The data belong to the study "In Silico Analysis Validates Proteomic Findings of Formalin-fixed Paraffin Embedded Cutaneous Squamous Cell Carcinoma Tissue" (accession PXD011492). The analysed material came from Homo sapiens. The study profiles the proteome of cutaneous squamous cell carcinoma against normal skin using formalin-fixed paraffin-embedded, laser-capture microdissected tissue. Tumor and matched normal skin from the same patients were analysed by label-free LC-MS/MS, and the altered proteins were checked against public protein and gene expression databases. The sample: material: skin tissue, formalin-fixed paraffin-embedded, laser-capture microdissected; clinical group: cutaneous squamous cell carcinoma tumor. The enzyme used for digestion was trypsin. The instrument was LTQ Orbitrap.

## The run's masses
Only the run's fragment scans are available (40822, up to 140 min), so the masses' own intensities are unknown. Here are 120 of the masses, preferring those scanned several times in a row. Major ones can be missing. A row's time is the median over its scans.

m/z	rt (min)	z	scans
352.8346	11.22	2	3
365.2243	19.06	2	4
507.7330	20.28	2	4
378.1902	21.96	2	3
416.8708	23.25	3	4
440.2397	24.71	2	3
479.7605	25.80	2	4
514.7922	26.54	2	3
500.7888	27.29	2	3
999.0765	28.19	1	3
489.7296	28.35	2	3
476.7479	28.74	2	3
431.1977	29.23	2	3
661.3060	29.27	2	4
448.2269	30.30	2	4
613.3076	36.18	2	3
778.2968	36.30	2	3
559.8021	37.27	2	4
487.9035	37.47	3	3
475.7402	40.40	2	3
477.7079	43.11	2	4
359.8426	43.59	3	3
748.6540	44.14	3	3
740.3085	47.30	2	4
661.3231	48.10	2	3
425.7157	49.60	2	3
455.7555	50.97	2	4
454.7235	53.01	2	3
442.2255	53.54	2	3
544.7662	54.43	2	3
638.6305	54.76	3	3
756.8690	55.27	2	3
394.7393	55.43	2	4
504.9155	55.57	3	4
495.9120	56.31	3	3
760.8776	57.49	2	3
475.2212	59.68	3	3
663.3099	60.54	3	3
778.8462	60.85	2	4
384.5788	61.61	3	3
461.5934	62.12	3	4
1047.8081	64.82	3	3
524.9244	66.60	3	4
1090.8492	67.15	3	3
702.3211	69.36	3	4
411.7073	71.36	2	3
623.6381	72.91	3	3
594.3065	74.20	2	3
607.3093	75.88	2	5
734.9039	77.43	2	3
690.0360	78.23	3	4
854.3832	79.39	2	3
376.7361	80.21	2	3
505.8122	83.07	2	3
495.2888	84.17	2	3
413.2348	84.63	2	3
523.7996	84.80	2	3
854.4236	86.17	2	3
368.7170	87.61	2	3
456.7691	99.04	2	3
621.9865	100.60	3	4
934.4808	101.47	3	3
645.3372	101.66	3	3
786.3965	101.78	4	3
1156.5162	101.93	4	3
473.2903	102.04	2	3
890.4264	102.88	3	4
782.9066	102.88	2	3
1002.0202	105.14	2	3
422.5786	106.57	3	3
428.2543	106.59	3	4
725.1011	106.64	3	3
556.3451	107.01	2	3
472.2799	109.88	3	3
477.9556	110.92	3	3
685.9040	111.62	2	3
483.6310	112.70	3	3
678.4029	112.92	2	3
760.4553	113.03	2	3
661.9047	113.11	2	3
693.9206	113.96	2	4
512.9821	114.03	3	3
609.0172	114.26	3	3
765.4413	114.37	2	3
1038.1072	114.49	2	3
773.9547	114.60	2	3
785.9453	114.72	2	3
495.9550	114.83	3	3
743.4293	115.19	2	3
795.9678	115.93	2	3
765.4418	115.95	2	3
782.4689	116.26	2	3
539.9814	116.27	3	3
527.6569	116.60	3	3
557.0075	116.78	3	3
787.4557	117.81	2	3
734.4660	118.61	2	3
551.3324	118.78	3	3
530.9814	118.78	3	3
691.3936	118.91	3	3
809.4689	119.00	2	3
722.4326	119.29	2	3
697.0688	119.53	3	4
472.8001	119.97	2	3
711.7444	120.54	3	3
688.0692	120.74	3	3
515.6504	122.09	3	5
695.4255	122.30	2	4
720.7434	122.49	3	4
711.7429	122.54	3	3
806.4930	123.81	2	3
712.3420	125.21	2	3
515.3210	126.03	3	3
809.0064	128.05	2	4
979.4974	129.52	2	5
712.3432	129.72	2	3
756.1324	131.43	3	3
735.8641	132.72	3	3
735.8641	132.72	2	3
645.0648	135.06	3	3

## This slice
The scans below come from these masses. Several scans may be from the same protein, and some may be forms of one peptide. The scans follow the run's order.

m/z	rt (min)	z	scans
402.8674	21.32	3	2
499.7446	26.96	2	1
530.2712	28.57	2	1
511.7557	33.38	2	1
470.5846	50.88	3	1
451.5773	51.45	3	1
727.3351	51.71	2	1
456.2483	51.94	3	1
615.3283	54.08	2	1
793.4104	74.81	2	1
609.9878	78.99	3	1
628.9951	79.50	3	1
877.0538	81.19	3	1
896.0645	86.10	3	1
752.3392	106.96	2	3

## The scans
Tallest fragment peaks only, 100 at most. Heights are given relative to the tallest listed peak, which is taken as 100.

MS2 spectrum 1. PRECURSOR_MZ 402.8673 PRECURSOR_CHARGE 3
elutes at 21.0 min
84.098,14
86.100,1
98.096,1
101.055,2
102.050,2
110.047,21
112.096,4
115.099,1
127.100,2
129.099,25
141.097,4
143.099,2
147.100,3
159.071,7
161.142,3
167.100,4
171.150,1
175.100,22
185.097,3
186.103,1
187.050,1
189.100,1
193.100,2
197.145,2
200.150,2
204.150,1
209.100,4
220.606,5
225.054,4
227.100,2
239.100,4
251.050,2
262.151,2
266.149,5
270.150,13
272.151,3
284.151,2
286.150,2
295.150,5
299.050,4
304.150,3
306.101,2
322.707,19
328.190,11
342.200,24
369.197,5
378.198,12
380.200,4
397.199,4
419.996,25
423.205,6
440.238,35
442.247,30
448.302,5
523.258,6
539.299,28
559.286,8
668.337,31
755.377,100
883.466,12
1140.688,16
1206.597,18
Fragment annotation:
209.100  int(AH)
270.150  y4(2+)
369.197  y2
378.198  y6(2+)
397.199  parent-NH3(3+)
423.205  y3-NH3
440.238  y3
442.247  y7(2+)
539.299  y4
668.337  y5
755.377  y6
883.466  y7
1206.597  parent
Peptide: DAHKSEVAH(cam)R (favoured)

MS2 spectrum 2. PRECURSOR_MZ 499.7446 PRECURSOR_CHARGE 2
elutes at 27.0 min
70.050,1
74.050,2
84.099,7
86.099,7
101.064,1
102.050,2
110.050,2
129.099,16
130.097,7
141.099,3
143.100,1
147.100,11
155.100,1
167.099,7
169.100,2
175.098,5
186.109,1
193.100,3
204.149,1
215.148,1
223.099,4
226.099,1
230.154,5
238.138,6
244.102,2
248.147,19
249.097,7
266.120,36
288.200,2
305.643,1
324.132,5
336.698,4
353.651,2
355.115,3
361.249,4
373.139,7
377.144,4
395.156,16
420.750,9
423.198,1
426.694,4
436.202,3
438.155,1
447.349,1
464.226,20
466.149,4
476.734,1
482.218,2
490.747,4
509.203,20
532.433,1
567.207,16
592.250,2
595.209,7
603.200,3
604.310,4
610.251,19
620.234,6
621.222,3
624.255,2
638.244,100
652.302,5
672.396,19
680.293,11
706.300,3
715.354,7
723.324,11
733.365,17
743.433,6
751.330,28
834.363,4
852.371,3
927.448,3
Fragment annotation:
129.099  y1-H2O
230.154  y2-H2O
266.120  b2
361.249  y3
395.156  b3
426.694  b7(2+)
464.226  y7(2+)
490.747  parent-H2O(2+)
509.203  b4
567.207  int(H(cam)ENE)
610.251  a5
620.234  b5-H2O
621.222  b5-NH3
638.244  b5
715.354  y6-H2O
733.365  y6
751.330  b6
834.363  b7-H2O
852.371  b7
927.448  y7
Peptide: AH(cam)ENEITK (probable)

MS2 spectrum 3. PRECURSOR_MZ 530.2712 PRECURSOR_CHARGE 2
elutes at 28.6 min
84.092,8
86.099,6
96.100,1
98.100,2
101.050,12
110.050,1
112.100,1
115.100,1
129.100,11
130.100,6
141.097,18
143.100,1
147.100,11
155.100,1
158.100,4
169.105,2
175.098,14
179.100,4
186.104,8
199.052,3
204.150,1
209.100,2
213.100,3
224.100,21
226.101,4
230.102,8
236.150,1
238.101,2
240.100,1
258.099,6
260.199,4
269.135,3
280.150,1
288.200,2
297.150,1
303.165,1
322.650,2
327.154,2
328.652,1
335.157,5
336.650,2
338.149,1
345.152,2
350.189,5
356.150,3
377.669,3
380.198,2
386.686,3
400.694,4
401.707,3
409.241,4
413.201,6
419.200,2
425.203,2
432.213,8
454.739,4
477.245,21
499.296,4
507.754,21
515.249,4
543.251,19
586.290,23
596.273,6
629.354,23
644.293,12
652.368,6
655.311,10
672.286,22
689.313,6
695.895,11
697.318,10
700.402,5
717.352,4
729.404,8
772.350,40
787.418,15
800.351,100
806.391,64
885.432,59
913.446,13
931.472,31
Fragment annotation:
86.099  Imm-L/I
240.100  b2-H2O
260.199  y2
336.650  b5(2+)
499.296  y4-H2O
543.251  b4
672.286  b5
800.351  b6
913.446  b7
931.472  y7
Peptide: (cam)-AEEREQIK (probable)

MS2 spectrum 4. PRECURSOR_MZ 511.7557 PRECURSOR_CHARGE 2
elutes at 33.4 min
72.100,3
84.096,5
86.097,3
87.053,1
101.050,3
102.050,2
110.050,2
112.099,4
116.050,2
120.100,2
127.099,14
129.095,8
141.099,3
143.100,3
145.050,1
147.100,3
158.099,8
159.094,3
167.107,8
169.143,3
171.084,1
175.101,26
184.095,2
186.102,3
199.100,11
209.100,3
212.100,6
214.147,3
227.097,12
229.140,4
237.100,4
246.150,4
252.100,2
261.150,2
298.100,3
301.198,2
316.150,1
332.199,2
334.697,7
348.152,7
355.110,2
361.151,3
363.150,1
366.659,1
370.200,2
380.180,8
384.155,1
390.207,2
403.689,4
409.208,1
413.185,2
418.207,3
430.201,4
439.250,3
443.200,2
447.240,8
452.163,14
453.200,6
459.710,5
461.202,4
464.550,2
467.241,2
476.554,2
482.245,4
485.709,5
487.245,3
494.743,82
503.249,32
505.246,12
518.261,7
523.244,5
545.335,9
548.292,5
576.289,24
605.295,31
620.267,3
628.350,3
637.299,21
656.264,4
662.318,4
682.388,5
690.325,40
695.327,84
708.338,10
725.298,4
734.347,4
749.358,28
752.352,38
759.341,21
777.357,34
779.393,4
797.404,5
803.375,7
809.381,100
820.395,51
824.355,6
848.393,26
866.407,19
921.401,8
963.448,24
Fragment annotation:
380.180  b7-H2O(2+)
430.201  y4-NH3
505.246  b4
518.261  y5
548.292  a5
576.289  b5
605.295  y6
690.325  b6
734.347  y7-H2O
749.358  a7
759.341  b7-H2O
777.357  b7
809.381  y8
820.395  a8
848.393  b8
Peptide: (cam)-RGFSANSAR (favoured)

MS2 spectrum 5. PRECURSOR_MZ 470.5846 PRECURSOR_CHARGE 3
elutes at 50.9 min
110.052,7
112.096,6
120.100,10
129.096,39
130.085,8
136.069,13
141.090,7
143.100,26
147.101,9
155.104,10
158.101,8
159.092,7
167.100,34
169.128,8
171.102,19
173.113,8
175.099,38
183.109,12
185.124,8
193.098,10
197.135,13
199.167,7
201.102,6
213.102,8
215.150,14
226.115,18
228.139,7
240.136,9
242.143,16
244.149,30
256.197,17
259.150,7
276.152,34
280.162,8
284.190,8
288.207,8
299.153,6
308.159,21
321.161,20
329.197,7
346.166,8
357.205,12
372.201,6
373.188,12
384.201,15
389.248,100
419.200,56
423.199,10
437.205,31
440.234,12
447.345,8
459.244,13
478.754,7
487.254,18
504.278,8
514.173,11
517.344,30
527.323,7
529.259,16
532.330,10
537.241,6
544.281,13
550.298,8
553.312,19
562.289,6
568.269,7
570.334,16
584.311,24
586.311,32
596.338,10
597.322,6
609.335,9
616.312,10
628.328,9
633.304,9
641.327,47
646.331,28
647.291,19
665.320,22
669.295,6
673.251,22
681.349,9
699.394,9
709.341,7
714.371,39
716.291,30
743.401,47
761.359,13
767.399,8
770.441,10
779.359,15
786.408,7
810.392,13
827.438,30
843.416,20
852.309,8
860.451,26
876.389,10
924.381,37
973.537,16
Fragment annotation:
389.248  y3
419.200  b3-H2O
423.199  int(H(cam)LD)
478.754  y8-NH3(2+)
517.344  y4
537.241  int(H(cam)LDN)
550.298  b4
584.311  y9(2+)
665.320  b5
761.359  b6-H2O
779.359  b6
860.451  y7
973.537  y8
Peptide: ELH(cam)LDNNKLTR (favoured)

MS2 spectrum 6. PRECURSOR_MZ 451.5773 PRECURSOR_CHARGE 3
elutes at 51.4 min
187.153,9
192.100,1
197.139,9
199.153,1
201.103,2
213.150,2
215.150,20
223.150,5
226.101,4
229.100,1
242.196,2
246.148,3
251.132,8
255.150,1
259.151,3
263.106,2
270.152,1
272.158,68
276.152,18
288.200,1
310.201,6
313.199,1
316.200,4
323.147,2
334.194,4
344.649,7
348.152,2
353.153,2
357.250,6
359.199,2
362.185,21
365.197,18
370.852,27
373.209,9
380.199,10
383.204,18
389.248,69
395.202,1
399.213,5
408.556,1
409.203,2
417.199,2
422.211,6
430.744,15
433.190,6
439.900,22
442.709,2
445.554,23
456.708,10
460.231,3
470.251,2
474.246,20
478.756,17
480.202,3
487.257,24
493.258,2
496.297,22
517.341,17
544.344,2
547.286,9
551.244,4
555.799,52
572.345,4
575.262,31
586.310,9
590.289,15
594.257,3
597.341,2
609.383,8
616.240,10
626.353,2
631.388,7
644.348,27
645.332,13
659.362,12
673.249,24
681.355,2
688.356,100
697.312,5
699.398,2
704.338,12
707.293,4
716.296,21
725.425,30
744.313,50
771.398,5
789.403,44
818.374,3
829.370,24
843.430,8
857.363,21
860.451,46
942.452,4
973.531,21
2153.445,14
Fragment annotation:
316.200  y5(2+)
362.185  b3-H2O
373.209  y6(2+)
389.248  y3
422.211  y7-NH3(2+)
478.756  y8-NH3(2+)
517.341  y4
547.286  y9-NH3(2+)
555.799  y9(2+)
590.289  b5-H2O
631.388  y5
704.338  b6-H2O
818.374  b7-H2O
843.430  y7-NH3
860.451  y7
973.531  y8
Peptide: ELHLDNNKLTR (secure)

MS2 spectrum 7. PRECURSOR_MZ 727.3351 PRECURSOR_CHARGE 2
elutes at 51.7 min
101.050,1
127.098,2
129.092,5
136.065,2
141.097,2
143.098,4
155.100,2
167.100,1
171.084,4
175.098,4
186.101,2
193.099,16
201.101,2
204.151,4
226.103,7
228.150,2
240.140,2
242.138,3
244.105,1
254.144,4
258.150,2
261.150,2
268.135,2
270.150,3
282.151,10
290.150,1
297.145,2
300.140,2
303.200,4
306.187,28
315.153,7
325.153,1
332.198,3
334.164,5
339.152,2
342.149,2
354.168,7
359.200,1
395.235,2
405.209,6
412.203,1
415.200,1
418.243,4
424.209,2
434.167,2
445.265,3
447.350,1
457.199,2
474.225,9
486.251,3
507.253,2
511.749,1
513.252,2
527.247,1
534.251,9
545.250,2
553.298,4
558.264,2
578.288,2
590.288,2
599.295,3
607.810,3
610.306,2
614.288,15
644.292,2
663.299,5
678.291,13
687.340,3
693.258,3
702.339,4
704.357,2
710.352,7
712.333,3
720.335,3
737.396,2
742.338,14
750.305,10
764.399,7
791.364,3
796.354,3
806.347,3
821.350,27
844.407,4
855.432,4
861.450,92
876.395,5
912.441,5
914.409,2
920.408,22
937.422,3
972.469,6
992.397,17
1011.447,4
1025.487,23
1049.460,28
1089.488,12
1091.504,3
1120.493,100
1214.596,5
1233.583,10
Fragment annotation:
193.099  a1
405.209  b3
418.243  y3
534.251  b4
590.288  y5
704.357  b6
750.305  y6
821.350  y7
920.408  y8
1049.460  y9
1120.493  y10
1233.583  y11
Peptide: (cam)-YLAEVAC(cam)GDDRK (probable)

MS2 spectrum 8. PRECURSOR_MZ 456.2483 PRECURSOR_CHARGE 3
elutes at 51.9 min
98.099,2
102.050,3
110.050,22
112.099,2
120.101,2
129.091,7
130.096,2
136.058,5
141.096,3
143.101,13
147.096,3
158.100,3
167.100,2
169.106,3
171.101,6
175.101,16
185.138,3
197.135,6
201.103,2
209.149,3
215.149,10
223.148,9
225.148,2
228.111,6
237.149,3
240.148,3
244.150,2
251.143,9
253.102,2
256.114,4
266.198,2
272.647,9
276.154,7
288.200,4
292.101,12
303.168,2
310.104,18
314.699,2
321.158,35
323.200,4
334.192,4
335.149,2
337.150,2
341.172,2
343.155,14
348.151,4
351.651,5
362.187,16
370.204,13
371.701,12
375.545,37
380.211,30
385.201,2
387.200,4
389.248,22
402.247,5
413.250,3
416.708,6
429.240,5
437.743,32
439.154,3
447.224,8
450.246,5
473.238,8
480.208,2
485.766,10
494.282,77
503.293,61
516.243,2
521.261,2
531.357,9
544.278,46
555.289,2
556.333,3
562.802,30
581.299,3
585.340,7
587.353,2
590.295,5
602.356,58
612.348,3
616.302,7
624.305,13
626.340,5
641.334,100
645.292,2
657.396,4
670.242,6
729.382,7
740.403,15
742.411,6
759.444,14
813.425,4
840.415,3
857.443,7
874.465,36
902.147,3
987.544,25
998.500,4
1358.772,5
Relative to scan 6, the neutral mass is about 14.01 Da heavier. Recurring here: scan 6's y3. Shifted by that mass, divided by the ion's charge: scan 6's y4 to 531.357, y5(2+) to 323.200, y7 to 874.465, y8 to 987.544, y9(2+) to 562.802.
Fragment annotation:
323.200  y5(2+)
362.187  b3-H2O
389.248  y3
437.743  y7(2+)
450.246  parent-H2O(3+)
485.766  y8-NH3(2+)
494.282  y8(2+)
531.357  y4
562.802  y9(2+)
590.295  b5-H2O
742.411  y6-NH3
759.444  y6
857.443  y7-NH3
874.465  y7
987.544  y8
Peptide: ELHLDNNK(me)LTR (probable)

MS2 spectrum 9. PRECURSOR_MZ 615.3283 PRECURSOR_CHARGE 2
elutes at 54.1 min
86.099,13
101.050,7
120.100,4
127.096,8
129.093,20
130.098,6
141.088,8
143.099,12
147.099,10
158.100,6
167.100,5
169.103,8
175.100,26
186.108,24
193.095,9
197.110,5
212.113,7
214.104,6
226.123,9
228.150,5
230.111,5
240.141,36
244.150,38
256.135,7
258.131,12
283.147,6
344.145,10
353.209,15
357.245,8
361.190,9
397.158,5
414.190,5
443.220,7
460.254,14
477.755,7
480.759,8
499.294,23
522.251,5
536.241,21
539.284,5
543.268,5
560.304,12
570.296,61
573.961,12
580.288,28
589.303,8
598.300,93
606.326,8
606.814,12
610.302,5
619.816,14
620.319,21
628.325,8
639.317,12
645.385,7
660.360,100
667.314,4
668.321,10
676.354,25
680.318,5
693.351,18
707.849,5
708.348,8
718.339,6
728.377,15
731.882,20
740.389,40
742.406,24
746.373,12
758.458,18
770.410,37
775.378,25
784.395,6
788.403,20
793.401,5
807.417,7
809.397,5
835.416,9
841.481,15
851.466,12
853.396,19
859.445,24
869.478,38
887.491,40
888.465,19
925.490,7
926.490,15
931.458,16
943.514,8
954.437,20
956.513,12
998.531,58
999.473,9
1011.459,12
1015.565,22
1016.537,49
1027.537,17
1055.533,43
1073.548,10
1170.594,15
Fragment annotation:
86.099  Imm-L/I
361.190  y3
443.220  y4-NH3
460.254  y4
570.296  b4
606.326  parent-H2O(2+)
606.814  parent-NH3(2+)
639.317  b5-H2O
660.360  y6
770.410  b6
775.378  y7
841.481  a7
851.466  b7-H2O
869.478  b7
888.465  y8
926.490  b8
998.531  y9-H2O
1016.537  y9
1055.533  b9
Peptide: (cam)-RQLDSIVGER (favoured)

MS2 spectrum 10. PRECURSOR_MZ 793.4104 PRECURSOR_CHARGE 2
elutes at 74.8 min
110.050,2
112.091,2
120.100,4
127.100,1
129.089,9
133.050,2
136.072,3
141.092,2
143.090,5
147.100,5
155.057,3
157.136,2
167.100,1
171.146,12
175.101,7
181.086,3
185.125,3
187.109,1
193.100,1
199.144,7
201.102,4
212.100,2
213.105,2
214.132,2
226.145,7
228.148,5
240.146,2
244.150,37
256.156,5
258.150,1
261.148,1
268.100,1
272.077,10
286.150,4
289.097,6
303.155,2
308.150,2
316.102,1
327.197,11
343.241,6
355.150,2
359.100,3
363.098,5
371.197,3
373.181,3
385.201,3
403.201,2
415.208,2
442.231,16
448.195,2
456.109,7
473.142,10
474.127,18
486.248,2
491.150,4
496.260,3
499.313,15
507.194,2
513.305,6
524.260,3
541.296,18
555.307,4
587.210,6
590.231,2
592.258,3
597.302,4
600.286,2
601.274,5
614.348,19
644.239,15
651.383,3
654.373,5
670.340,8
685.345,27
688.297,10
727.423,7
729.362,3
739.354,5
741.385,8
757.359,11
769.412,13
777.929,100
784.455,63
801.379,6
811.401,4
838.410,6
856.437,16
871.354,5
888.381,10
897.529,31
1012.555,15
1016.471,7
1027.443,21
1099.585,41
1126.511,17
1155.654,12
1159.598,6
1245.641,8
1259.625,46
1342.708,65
Fragment annotation:
171.146  a2
199.144  b2
327.197  b3
491.150  int(QC(cam)SD)
499.313  y4
541.296  y10-H2O(2+)
614.348  y5
685.345  y12-H2O(2+)
727.423  y6
784.455  y7
897.529  y8
1012.555  y9
1099.585  y10
1259.625  y11
Peptide: VVQC(cam)SDLGLDKVPK(fo) (favoured) / VVQC(cam)SDLGLDK(fo)VPK (outside chance)
Too few site-determining ions to place the modification firmly.

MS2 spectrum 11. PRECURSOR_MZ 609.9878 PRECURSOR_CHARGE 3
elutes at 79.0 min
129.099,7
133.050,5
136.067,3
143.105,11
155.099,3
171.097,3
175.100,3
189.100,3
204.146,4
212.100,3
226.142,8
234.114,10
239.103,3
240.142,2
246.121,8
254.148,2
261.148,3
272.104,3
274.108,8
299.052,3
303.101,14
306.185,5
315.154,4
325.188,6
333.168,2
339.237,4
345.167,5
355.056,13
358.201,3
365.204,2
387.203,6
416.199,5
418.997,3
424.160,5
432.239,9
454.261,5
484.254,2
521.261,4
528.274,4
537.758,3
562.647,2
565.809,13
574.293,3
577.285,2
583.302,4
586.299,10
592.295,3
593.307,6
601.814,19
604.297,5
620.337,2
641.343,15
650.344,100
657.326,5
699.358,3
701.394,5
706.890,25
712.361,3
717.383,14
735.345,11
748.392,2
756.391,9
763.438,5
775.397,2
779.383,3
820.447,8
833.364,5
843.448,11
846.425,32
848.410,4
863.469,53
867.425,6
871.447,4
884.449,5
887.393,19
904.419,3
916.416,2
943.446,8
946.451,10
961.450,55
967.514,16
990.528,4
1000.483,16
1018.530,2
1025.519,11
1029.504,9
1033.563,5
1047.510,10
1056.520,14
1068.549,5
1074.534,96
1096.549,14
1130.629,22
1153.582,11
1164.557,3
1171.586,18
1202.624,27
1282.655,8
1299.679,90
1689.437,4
Fragment annotation:
333.168  y3
339.237  int(LPK)
387.203  int(C(cam)LL)
416.199  b4
454.261  int(PKLD)
484.254  int(C(cam)LLP)
583.302  int(PKLDE)
586.299  y5-H2O
593.307  y10-NH3(2+)
601.814  y10(2+)
604.297  y5
641.343  y11-H2O(2+)
650.344  y11(2+)
706.890  y12(2+)
717.383  y6
748.392  b13(2+)
763.438  y13(2+)
843.448  y14(2+)
846.425  y7
943.446  y8-H2O
961.450  y8
1056.520  y9-H2O
1074.534  y9
1202.624  y10
1282.655  y11-NH3
1299.679  y11
Peptide: AAC(cam)LLPKLDELRDEGK (secure)

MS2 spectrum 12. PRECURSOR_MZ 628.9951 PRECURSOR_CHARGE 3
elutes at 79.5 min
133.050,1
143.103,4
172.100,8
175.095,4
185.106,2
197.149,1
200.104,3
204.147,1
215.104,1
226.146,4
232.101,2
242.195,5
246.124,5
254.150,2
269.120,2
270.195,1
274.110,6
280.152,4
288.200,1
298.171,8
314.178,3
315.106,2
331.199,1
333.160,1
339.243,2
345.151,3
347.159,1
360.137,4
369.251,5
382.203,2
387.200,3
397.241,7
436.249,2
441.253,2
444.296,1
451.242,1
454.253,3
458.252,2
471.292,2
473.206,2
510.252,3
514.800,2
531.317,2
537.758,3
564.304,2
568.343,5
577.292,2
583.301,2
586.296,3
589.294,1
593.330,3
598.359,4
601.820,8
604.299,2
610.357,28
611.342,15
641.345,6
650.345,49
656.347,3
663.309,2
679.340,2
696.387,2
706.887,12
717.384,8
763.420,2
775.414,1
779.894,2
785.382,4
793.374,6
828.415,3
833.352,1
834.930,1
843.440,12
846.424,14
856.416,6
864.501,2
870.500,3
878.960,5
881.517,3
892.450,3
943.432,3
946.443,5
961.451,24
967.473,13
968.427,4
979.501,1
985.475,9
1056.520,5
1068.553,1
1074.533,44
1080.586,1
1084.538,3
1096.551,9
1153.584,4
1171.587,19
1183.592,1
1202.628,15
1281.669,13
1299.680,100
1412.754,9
Compared with scan 11, the neutral mass is about 57.02 Da heavier. Recurring here: that scan's y9, y10, y10(2+), y11, y11(2+), y12(2+), y13(2+) and y14(2+).
Fragment annotation:
200.104  b2
360.137  b3
387.200  int(C(cam)LL)
454.253  b8-NH3(2+)
473.206  b4
583.301  int(PKLDE)
586.296  b5
601.820  y10(2+)
604.299  y5
641.345  b11(2+)
650.345  y11(2+)
696.387  int(PKLDEL)
706.887  y12(2+)
717.384  y6
763.420  y13(2+)
828.415  y7-H2O
834.930  y14-NH3(2+)
843.440  y14(2+)
846.424  y7
878.960  y15(2+)
943.432  y8-H2O
961.451  y8
1056.520  y9-H2O
1074.533  y9
1202.628  y10
1281.669  b11
1299.680  y11
1412.754  y12
Peptide: (cam)-AAC(cam)LLPKLDELRDEGK (probable)

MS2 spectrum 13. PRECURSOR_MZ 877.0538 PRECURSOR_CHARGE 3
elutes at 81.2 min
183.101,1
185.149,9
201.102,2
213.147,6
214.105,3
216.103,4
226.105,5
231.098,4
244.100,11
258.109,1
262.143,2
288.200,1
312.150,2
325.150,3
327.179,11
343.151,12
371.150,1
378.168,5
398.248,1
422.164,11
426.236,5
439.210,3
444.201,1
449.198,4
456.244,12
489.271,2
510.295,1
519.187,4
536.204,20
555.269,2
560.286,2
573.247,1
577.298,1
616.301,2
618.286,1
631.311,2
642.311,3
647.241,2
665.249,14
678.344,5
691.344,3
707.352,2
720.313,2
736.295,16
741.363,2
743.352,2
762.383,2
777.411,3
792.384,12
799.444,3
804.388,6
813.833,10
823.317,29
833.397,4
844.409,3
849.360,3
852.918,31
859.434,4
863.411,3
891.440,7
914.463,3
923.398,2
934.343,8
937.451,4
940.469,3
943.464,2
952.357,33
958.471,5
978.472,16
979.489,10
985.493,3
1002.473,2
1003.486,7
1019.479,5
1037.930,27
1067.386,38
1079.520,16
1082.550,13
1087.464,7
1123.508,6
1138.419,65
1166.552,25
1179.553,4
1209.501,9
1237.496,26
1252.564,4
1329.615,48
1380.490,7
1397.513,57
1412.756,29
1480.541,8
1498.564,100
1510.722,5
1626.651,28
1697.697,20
Fragment annotation:
231.098  int(TE)
422.164  y3
439.210  b4-NH3
449.198  int(TEFA)
456.244  b4
519.187  y4-NH3
536.204  y4
647.241  y5-H2O
665.249  y5
736.295  y6
813.833  y14(2+)
823.317  y7
849.360  y15(2+)
914.463  b8-H2O
934.343  y8-H2O
952.357  y8
985.493  b9-H2O
1003.486  b9
1037.930  y18(2+)
1067.386  y9
1087.464  y19(2+)
1138.419  y10
1237.496  y11
1380.490  y12-NH3
1397.513  y12
1480.541  y13-H2O
1498.564  y13
1626.651  y14
1697.697  y15
Peptide: LVNEVTEFAKTC(cam)VADESAENC(cam)DK (secure)

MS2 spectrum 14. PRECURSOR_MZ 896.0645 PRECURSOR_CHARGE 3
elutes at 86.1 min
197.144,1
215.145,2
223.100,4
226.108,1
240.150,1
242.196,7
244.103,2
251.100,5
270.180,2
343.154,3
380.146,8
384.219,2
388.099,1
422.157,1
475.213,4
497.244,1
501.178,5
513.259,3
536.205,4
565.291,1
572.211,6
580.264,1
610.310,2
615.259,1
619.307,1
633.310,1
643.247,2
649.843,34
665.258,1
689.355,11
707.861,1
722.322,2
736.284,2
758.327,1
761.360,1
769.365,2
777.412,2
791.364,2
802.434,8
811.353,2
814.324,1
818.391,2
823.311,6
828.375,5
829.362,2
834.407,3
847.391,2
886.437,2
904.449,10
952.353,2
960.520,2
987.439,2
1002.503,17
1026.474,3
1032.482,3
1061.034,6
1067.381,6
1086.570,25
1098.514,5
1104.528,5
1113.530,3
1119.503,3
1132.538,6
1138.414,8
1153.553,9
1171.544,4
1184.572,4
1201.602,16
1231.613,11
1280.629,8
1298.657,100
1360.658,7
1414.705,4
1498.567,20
Fragment annotation:
270.180  b2
384.219  b3
422.157  y3
513.259  b4
536.205  y4
665.258  y5
736.284  y6
823.311  y7
952.353  y8
1067.381  y9
1138.414  y10
1498.567  y13
Peptide: (cam)-LVNEVTEFAKTC(cam)VADESAENC(cam)DK (uncertain)

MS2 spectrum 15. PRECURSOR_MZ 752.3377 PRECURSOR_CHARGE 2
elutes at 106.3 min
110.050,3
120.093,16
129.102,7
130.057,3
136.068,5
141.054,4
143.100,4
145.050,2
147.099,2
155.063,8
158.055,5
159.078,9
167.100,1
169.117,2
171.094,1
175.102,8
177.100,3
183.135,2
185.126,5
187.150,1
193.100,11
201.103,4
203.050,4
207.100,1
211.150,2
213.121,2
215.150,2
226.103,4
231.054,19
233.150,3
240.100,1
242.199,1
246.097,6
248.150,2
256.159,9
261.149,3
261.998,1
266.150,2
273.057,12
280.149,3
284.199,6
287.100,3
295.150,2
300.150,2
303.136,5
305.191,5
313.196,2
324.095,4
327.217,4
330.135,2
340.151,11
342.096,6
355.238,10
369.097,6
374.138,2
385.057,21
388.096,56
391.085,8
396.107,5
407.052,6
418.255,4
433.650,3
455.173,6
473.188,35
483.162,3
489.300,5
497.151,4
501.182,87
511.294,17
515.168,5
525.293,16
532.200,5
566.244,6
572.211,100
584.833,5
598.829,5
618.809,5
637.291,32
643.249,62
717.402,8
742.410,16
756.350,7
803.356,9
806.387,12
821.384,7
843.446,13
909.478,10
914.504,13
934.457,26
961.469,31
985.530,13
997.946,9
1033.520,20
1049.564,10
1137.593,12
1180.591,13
Fragment annotation: none
Peptide: no peptide assigned

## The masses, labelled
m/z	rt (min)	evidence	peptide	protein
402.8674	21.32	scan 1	DAHKSEVAH(cam)R (uncertain)	ALB, if the peptide is right
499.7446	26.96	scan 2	AH(cam)ENEITK	DCN
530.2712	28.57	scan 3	(cam)-AEEREQIK	KRT6A (or a close relative)
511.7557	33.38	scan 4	(cam)-RGFSANSAR (uncertain)	KRT6A (or a close relative), if the peptide is right
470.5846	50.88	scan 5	ELH(cam)LDNNKLTR (uncertain)	DCN, if the peptide is right
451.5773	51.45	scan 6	ELHLDNNKLTR	DCN
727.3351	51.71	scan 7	(cam)-YLAEVAC(cam)GDDRK	YWHAQ
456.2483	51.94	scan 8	ELHLDNNK(me)LTR	DCN
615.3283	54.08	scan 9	(cam)-RQLDSIVGER (uncertain)	KRT6A (or a close relative), if the peptide is right
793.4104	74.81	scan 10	VVQC(cam)SDLGLDKVPK(fo) (site uncertain)	DCN
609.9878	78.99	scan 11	AAC(cam)LLPKLDELRDEGK	ALB
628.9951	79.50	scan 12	(cam)-AAC(cam)LLPKLDELRDEGK	ALB
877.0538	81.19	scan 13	LVNEVTEFAKTC(cam)VADESAENC(cam)DK	ALB
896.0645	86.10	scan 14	(cam)-LVNEVTEFAKTC(cam)VADESAENC(cam)DK (only a guess)	ALB, if the peptide is right
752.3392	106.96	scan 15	unknown	-

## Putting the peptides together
- Scans 2, 6, 8 and 10: 3 peptides of Decorin (DCN, P07585). These scans cover residues 64-77, 157-164 and 273-283 of its 359 residues. Scan 5 may belong here too.
- Scans 11, 12 and 13: 2 peptides of Albumin (ALB, P02768). These scans cover residues 66-88 and 199-214 of its 609 residues. Scans 1 and 14 may belong here too.